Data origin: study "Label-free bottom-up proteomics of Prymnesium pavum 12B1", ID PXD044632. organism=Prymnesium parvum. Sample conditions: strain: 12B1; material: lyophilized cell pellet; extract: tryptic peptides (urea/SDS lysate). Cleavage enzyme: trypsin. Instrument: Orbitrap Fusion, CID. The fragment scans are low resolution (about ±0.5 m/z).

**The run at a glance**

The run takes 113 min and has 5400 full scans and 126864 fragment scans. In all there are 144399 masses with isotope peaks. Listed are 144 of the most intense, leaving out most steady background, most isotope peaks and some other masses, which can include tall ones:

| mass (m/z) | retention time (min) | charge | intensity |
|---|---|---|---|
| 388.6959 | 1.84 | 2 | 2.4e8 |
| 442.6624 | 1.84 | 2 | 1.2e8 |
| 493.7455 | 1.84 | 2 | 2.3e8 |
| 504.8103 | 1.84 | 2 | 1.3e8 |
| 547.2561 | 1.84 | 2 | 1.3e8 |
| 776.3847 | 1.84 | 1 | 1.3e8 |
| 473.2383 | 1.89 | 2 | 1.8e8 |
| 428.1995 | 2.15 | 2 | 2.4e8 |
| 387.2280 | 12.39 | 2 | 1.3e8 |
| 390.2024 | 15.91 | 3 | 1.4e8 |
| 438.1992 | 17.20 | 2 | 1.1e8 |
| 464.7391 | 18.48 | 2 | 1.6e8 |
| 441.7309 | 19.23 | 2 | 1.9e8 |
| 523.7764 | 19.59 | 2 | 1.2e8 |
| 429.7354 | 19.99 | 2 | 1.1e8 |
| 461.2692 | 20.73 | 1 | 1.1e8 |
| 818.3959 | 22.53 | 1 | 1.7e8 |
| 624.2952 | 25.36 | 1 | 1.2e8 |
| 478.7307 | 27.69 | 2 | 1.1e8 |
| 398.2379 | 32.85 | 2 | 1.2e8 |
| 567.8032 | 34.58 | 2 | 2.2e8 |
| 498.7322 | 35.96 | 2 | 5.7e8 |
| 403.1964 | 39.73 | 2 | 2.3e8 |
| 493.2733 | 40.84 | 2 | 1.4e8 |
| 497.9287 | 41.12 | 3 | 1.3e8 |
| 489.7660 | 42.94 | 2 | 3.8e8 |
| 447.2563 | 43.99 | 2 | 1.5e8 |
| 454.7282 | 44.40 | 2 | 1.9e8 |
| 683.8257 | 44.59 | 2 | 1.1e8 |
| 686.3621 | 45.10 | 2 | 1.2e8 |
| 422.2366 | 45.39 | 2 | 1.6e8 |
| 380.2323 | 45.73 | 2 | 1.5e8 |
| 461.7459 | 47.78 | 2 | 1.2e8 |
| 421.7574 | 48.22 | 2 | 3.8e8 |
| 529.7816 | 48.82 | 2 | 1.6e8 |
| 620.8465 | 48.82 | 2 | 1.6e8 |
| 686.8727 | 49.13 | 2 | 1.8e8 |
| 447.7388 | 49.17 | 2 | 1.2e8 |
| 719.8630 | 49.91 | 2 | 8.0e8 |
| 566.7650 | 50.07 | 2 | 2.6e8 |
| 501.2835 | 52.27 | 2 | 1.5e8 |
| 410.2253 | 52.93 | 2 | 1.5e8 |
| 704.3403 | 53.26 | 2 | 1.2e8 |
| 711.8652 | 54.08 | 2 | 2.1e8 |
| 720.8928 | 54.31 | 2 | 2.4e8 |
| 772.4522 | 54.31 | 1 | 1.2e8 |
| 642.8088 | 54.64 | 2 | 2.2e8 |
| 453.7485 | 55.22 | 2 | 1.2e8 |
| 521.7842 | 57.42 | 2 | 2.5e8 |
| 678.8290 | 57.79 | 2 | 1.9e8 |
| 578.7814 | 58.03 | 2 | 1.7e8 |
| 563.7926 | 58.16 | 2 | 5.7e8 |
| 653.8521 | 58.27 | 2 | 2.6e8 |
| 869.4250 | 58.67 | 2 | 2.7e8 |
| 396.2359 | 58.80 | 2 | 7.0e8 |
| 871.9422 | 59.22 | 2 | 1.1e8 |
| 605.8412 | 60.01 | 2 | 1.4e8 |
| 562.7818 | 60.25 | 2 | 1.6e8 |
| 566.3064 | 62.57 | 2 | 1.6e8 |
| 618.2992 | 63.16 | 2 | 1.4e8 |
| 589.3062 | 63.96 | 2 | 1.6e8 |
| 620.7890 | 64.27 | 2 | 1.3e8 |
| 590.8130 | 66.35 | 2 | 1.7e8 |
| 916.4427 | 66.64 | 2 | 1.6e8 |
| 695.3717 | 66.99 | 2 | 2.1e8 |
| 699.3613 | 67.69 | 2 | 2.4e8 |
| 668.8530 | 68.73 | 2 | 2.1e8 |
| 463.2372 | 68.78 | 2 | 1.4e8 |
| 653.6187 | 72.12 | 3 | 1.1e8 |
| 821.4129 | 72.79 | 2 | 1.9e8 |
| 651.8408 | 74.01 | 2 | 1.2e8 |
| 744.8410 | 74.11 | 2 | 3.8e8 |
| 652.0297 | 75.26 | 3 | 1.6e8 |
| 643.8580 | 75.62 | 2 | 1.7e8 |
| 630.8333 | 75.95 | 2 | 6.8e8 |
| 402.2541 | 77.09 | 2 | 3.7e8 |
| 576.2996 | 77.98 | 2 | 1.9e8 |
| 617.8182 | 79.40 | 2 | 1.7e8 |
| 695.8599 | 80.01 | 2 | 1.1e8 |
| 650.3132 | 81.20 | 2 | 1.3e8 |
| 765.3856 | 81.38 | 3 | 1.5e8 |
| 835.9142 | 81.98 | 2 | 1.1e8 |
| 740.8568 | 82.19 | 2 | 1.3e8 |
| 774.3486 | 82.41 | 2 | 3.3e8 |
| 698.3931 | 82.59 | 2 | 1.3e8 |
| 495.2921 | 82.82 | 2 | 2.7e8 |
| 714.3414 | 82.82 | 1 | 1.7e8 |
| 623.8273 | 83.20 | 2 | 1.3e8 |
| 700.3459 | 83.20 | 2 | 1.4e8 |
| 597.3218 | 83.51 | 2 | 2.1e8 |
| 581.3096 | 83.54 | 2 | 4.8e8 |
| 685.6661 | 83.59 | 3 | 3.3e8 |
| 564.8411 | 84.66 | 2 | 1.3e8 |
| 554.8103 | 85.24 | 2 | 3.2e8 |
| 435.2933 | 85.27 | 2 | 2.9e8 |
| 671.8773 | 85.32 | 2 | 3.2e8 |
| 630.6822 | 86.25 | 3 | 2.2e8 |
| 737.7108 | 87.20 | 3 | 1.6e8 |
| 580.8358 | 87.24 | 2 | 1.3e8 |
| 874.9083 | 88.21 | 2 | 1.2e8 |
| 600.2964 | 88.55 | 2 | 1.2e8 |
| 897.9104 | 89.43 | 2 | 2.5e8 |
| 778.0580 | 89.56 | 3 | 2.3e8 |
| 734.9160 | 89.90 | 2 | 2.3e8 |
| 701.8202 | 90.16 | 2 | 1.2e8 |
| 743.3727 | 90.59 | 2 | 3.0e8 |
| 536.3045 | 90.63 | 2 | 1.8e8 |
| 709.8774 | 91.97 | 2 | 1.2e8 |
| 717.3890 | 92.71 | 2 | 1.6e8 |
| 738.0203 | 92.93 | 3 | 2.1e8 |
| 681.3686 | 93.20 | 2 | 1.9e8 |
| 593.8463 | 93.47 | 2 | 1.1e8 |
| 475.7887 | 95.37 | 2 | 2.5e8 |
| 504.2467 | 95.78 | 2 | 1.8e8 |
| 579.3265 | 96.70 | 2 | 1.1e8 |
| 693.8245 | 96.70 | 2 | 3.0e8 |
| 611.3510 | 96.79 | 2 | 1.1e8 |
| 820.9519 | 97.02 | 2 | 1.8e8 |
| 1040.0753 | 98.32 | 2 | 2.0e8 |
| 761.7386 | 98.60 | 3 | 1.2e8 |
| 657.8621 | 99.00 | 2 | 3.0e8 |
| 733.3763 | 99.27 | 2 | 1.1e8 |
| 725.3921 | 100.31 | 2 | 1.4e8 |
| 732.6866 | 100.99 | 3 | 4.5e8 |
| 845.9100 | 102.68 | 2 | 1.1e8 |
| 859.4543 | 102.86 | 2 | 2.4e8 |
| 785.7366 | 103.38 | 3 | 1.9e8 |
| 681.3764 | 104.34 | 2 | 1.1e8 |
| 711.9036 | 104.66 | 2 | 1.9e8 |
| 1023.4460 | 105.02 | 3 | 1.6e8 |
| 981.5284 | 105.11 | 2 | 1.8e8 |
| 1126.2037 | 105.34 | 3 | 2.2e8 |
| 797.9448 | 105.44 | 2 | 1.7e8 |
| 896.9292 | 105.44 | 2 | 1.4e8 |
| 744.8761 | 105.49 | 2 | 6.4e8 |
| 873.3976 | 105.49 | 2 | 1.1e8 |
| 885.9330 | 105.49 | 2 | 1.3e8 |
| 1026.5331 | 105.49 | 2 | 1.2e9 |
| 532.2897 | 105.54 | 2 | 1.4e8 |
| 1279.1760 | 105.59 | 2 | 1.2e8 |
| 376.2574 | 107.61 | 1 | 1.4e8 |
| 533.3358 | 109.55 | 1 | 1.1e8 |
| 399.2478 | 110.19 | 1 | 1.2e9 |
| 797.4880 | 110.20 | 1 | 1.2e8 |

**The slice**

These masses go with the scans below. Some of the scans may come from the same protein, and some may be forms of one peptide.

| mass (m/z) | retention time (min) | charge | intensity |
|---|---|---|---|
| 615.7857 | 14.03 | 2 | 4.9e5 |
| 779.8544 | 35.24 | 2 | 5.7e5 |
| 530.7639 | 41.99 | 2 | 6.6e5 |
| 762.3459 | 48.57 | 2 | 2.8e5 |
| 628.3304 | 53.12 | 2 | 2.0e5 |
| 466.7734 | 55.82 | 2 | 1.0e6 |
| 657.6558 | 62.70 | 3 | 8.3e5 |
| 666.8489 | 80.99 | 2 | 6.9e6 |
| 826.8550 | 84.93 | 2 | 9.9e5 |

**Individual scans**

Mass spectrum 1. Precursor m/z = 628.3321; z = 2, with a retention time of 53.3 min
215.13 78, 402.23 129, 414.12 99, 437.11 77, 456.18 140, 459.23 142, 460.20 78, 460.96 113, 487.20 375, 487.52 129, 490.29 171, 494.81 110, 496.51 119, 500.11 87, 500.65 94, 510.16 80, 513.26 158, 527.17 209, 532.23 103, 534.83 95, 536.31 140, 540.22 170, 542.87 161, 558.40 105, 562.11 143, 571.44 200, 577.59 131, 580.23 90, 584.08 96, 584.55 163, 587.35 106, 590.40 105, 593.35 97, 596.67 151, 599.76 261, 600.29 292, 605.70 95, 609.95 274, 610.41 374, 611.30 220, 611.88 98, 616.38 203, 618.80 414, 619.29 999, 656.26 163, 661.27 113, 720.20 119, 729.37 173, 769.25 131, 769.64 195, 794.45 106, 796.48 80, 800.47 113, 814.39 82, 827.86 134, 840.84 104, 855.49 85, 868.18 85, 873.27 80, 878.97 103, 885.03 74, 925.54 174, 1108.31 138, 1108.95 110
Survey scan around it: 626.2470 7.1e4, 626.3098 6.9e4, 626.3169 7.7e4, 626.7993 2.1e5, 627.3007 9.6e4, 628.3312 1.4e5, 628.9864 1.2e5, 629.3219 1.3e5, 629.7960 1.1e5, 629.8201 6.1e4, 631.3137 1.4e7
Interpretation: LAAEAAELPSGAR, probability 0.99
Fragment annotation:
b5 456.18
y5 487.20
b6-NH3 510.16
b6 527.17
y11^2 536.31
y6 600.29
precursor-H2O^2 619.29
b7 656.26
y7 729.37
y8 800.47

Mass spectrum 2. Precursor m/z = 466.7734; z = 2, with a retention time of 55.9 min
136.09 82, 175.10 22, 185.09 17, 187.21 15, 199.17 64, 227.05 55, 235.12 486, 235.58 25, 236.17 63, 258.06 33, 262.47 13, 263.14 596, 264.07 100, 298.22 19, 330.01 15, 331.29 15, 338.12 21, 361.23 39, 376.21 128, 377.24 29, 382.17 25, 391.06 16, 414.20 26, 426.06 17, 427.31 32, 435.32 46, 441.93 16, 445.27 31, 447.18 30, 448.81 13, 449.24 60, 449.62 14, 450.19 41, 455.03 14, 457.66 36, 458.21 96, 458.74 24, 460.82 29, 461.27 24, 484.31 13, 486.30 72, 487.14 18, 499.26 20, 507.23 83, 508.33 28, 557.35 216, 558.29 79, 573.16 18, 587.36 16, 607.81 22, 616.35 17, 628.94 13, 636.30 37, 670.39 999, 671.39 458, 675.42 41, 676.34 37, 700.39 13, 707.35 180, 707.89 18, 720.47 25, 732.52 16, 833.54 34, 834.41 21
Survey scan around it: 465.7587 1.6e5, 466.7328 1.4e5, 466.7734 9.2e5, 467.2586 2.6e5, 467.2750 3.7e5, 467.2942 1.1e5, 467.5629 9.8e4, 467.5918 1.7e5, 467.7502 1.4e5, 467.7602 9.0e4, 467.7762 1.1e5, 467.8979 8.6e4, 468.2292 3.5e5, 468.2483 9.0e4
Interpretation: VYLAPIEK, probability 0.95
Fragment annotation:
Y immonium 136.09
a2 235.12
y2-H2O 258.06
b2 263.14
b3 376.21
b3 13C 377.24
b4 447.18
y4 486.30
y4 13C 487.14
y5 557.35
y5 13C 558.29
y6 670.39
y6 13C 671.39
y7 833.54
y7 13C 834.41

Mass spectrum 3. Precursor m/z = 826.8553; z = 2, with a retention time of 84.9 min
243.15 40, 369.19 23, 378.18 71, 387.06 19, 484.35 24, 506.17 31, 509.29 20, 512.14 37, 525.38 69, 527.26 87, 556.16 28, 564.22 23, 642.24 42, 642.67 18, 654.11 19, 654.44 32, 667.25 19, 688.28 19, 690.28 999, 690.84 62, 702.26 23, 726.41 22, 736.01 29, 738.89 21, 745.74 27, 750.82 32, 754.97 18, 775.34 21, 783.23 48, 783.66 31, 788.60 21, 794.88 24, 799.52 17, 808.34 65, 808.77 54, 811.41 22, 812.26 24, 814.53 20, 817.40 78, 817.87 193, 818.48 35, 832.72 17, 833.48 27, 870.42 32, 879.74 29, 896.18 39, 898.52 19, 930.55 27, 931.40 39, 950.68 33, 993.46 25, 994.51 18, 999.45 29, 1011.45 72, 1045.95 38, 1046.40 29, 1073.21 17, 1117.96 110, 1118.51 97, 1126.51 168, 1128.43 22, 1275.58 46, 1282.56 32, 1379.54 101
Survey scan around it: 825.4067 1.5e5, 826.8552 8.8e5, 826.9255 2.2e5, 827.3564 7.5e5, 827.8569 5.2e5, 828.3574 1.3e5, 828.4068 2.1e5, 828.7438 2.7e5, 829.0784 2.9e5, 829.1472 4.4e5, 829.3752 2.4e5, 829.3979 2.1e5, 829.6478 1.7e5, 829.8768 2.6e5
Interpretation: SGEPGVDDLEEFC[Carbamidomethyl]AK, probability 0.99
Fragment annotation:
y3 378.18
b6-H2O 509.29
y4 525.38
b6 527.26
b7 642.24
y5 654.44
y12^2 690.28
precursor-H2O^2 817.87
b9 870.42
y8-H2O 993.46
b10 999.45
y8 1011.45
y9 1126.51
b11 1128.43
b12 1275.58
y11 1282.56
y12 1379.54

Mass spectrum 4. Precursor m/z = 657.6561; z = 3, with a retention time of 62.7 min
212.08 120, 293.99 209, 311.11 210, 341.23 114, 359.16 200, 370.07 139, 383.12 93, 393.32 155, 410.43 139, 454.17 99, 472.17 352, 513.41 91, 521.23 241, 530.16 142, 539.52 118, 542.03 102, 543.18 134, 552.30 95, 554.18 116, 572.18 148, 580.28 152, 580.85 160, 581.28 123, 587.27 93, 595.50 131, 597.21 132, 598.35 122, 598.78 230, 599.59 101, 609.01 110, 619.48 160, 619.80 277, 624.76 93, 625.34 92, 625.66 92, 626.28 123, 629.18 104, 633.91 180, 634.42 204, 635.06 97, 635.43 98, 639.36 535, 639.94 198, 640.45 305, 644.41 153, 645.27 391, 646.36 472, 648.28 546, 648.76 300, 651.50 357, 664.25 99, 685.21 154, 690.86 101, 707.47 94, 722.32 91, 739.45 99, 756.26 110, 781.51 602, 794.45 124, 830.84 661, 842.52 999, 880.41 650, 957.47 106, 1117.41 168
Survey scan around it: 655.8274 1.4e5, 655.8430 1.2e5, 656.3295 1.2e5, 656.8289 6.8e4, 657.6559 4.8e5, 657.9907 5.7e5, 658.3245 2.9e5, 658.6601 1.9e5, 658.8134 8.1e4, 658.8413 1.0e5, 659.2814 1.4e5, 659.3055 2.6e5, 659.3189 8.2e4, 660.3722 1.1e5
Interpretation: NPVVPHPLC[Carbamidomethyl]YSGETVSSK, probability 0.99
Fragment annotation:
b2 212.08
b3 311.11
y5 521.23
y17^3 619.80
b6-H2O 626.28
b6 644.41
y12^2 664.25
y7 707.47
y14^2 781.51
y8 794.45
y15^2 830.84
y16^2 880.41
y9 957.47
y10 1117.41

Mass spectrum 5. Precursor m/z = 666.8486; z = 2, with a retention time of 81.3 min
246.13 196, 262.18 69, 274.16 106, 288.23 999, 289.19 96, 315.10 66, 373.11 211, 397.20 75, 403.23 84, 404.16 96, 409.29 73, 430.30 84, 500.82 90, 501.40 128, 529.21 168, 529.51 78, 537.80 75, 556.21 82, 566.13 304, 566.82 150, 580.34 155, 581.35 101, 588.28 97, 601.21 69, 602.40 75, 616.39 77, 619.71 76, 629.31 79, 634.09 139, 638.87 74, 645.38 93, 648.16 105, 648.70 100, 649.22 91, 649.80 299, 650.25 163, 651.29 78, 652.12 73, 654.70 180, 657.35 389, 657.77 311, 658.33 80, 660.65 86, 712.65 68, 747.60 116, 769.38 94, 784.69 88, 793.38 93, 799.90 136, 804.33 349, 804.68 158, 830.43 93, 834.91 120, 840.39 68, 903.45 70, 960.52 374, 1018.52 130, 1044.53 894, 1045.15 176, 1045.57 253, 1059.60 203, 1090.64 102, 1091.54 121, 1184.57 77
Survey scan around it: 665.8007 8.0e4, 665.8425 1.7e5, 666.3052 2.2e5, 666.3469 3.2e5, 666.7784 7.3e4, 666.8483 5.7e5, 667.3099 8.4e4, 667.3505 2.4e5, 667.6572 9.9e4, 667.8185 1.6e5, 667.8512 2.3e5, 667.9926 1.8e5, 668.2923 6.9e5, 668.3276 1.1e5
Interpretation: C[Carbamidomethyl]LVGVGPVEQFK, probability 0.85
Fragment annotation:
a2 246.13
b2 274.16
b3 373.11
y3-H2O 404.16
b4 430.30
b5 529.21
y5 650.25
y5 13C 651.29
precursor-H2O^2 657.35
y7 804.33
y8 903.45
y9 960.52
y10 1059.60

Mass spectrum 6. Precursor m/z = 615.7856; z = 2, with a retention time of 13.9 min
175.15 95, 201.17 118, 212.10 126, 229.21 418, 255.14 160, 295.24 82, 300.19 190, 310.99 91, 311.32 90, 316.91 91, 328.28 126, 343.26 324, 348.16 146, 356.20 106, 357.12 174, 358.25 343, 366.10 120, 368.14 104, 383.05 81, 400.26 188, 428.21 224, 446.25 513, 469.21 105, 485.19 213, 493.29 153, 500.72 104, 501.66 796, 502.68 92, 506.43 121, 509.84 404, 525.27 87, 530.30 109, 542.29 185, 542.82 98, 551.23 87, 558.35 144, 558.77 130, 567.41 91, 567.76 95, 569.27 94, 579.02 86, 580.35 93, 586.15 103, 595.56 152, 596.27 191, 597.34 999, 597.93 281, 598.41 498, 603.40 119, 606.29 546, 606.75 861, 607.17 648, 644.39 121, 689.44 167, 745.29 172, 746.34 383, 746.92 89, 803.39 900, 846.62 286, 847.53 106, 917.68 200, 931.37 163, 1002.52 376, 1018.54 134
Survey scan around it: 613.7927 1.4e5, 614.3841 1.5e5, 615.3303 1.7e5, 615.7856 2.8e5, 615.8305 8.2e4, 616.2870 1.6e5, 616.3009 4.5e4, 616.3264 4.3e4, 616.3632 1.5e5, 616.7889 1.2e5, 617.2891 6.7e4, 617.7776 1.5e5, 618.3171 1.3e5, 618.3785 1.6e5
Interpretation: VEAQGGAGDEAAR, probability 0.99
Fragment annotation:
y1 175.15
a2 201.17
b2 229.21
b3 300.19
a4 400.26
b4 428.21
y4 446.25
b5 485.19
y11^2 501.66
b6-NH3 525.27
b6 542.29
b7-NH3 596.27
precursor-H2O^2 606.75
y7 689.44
y8 746.34
y9 803.39
y10 931.37
y11 1002.52

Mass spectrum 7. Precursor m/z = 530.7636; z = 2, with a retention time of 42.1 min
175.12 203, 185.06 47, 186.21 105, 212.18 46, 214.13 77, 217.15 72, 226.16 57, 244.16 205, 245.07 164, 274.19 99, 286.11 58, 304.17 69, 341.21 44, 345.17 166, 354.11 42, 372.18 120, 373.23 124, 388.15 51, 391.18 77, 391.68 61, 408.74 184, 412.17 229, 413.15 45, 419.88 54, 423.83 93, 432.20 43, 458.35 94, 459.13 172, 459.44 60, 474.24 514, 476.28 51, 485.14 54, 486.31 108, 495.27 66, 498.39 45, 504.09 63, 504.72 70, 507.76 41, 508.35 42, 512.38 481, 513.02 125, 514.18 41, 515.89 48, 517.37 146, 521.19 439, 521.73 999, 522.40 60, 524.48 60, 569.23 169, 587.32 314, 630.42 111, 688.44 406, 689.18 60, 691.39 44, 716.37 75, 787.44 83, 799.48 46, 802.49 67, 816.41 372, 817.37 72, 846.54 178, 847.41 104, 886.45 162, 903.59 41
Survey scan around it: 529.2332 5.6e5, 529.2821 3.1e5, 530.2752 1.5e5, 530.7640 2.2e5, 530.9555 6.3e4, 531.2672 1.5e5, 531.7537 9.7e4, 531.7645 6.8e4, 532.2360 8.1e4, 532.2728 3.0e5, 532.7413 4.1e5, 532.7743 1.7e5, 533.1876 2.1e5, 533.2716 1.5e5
Interpretation: DEQTLEAVR, probability 0.99
Fragment annotation:
y1 175.12
a2 217.15
b2 245.07
y2 274.19
a3 or y3 345.17
b3 373.23
y7^2 408.74
y4 474.24
precursor-H2O^2 521.73
b5-H2O 569.23
y5 587.32
y6 688.44
b6 716.37
b7 787.44
y7-NH3 799.48
y7 816.41
y7 13C 817.37
b8 886.45

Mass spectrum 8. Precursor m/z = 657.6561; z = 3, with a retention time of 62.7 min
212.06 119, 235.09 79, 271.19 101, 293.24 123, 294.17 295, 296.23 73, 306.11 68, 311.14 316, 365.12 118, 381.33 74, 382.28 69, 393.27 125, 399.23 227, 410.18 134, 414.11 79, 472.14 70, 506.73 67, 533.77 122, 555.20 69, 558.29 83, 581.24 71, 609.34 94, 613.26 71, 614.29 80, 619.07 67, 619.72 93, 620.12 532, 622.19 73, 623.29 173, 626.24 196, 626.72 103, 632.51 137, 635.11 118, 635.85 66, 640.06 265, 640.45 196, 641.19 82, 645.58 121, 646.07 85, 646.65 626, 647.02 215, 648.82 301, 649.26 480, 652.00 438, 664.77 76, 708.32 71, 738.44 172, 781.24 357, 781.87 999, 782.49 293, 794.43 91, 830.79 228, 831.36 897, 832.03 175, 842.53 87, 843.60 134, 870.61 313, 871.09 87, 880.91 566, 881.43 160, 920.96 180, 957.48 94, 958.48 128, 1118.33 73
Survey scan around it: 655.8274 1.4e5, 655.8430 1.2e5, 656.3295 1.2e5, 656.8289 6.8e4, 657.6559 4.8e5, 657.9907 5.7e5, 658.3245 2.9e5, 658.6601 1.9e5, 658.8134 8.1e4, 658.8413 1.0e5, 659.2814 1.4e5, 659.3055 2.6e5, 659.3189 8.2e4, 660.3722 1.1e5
Same precursor as scan 4 and at about the same time. Recurring here: that scan's b2, b3, y8, y9, y14^2 and y17^3.
Interpretation: NPVVPHPLC[Carbamidomethyl]YSGETVSSK, probability 0.90
Fragment annotation:
b2 212.06
b3-H2O 293.24
b3-NH3 294.17
b3 311.14
b4-NH3 393.27
b4 410.18
y17^3 620.12
b6-H2O 626.24
precursor-H2O^3 652.00
y12^2 664.77
y14^2 781.24
y8 794.43
y15^2 831.36
y16^2 880.91
y9 957.48

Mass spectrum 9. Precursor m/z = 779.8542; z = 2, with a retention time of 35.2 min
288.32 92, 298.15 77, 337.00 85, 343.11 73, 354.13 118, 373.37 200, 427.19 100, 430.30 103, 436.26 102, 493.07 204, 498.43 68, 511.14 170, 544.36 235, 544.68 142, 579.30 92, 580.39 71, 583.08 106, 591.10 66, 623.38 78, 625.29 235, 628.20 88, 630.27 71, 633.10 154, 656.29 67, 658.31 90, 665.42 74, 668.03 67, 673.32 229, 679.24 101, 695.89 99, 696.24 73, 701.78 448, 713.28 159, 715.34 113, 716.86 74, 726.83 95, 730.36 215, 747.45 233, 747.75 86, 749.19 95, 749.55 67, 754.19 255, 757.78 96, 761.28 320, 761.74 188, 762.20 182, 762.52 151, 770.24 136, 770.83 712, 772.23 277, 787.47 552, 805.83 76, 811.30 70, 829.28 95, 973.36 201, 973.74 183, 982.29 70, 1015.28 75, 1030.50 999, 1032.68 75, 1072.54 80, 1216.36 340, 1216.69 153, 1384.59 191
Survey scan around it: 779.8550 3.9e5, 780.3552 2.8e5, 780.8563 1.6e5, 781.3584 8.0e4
Interpretation: GVGEGEGGEGGEGGGVVR, probability 0.99
Fragment annotation:
b4 343.11
y3 373.37
y4 430.30
b6-H2O 511.14
y6 544.36
b8-H2O 625.29
y7-NH3 656.29
y7 673.32
y16^2 701.78
y8-NH3 713.28
y8 730.36
b9-H2O 754.19
precursor-H2O^2 770.83
b9 772.23
y9 787.47
b10-H2O 811.30
b10 829.28
y11 973.36
b12 1015.28
y12 1030.50
b13 1072.54
y14 1216.36
b17 1384.59

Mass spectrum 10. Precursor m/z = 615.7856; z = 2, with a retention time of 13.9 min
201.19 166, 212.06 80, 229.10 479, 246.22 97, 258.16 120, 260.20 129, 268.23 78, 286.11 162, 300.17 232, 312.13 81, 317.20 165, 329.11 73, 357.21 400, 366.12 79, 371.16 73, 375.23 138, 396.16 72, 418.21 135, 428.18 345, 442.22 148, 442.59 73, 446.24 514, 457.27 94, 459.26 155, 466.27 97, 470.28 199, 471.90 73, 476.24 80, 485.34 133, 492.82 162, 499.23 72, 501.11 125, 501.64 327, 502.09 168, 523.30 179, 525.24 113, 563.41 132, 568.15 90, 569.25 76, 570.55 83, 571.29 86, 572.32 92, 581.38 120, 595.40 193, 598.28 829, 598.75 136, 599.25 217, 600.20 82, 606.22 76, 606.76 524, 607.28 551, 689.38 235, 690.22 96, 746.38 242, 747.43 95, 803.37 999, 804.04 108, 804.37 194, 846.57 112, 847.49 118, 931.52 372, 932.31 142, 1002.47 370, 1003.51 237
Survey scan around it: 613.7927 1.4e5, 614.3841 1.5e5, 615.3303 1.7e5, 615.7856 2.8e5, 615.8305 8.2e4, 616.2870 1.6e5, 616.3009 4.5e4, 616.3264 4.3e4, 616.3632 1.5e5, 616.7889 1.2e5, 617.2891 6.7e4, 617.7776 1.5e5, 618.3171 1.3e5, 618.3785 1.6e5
The same precursor as scan 6 and at about the same time. Recurring here: scan 6's b5, y4, y7, y8, y9, y10, y11 and y11^2.
Interpretation: VEAQGGAGDEAAR, probability 0.99
Fragment annotation:
a2 201.19
b2 229.10
y2 246.22
b3 300.17
y3 317.20
b4 428.18
y4 446.24
a5 457.27
y10^2 466.27
b5 485.34
y11^2 501.64
b6-NH3 525.24
precursor-H2O^2 607.28
y7 689.38
y7 13C 690.22
y8 746.38
y8 13C 747.43
y9 803.37
y10 931.52
y11 1002.47
y11 13C 1003.51

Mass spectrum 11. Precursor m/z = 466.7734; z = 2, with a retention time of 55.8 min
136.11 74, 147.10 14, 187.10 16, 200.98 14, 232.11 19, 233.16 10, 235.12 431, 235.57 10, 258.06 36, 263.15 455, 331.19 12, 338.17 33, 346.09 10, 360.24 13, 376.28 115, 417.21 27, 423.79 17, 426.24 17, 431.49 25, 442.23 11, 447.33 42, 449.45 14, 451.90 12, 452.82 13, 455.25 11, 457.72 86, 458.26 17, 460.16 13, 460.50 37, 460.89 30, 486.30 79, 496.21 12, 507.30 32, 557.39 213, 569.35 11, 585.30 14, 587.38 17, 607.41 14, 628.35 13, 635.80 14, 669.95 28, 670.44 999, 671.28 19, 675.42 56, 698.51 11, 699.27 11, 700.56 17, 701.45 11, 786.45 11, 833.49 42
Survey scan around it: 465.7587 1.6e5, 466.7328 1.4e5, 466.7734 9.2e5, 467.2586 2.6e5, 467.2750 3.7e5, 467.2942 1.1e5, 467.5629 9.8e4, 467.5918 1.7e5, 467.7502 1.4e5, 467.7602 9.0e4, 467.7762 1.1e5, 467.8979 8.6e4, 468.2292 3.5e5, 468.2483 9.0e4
The same precursor as scan 2 and at about the same time. The peaks in common include that scan's b2, b3, b4, y4, y5, y6 and y7.
Interpretation: VYLAPIEK, probability 0.99
Fragment annotation:
Y immonium 136.11
a2 235.12
y2-H2O 258.06
b2 263.15
b3 376.28
y7^2 417.21
b4 447.33
precursor-H2O^2 457.72
y4 486.30
y5 557.39
y6 670.44
y6 13C 671.28
y7 833.49

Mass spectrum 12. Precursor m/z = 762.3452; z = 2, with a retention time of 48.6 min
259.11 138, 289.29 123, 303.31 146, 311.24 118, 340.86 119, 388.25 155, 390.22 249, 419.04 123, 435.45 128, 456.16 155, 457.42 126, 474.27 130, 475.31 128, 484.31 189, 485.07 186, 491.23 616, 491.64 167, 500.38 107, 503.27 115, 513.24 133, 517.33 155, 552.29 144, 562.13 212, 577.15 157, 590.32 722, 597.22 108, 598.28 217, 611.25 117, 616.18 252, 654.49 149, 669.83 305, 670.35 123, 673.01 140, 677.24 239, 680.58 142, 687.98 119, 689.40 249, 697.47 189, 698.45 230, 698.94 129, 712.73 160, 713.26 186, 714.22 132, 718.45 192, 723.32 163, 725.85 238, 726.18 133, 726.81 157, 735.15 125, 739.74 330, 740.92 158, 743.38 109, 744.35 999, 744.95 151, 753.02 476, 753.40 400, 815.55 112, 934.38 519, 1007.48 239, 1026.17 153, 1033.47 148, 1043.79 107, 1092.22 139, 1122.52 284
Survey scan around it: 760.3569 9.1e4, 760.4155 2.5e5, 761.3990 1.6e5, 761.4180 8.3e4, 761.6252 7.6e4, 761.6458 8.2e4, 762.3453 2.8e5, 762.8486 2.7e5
Interpretation: LGC[Carbamidomethyl]ADSC[Carbamidomethyl]AVVTGASR, probability 0.99
Fragment annotation:
y4 390.22
y5-NH3 474.27
y5 491.23
b5 517.33
y6 590.32
y7 689.40
y8-NH3 743.38
precursor-H2O^2 753.02
b9 934.38
y10 1007.48
b10 1033.47
y11 1122.52

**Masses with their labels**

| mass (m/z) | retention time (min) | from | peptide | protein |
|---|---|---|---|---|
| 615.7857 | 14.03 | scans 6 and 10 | VEAQGGAGDEAAR | PH domain-containing protein (A0AB34IFK5) |
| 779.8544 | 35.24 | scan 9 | GVGEGEGGEGGEGGGVVR | PH domain-containing protein (A0AB34IFK5) |
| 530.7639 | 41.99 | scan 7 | DEQTLEAVR | Xaa-Pro aminopeptidase (A0AB34IUY1) |
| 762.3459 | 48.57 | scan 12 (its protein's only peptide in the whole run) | LGC[Carbamidomethyl]ADSC[Carbamidomethyl]AVVTGASR | Uncharacterized protein (A0AB34IWP3) (rests on one peptide) |
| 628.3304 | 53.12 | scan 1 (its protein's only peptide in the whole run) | LAAEAAELPSGAR | SET domain-containing protein (A0AB34J8Y6) (rests on one peptide) |
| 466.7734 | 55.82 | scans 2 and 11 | VYLAPIEK | Xaa-Pro aminopeptidase (A0AB34IUY1) |
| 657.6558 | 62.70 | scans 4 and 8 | NPVVPHPLC[Carbamidomethyl]YSGETVSSK | Xaa-Pro aminopeptidase (A0AB34IUY1) |
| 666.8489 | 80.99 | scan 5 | C[Carbamidomethyl]LVGVGPVEQFK | Xaa-Pro aminopeptidase (A0AB34IUY1) |
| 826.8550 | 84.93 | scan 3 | SGEPGVDDLEEFC[Carbamidomethyl]AK | Xaa-Pro aminopeptidase (A0AB34IUY1) |

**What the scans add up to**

- Scans 2, 3, 4, 5, 7, 8 and 11: 5 peptides of Xaa-Pro aminopeptidase (AB1Y20_007857, A0AB34IUY1). These scans cover residues 165-179, 232-249, 338-346, 411-422 and 627-634 of its 757 residues.
- Scans 6, 9 and 10: 2 peptides of PH domain-containing protein (AB1Y20_013426, A0AB34IFK5). These scans cover residues 220-250 of its 1545 residues.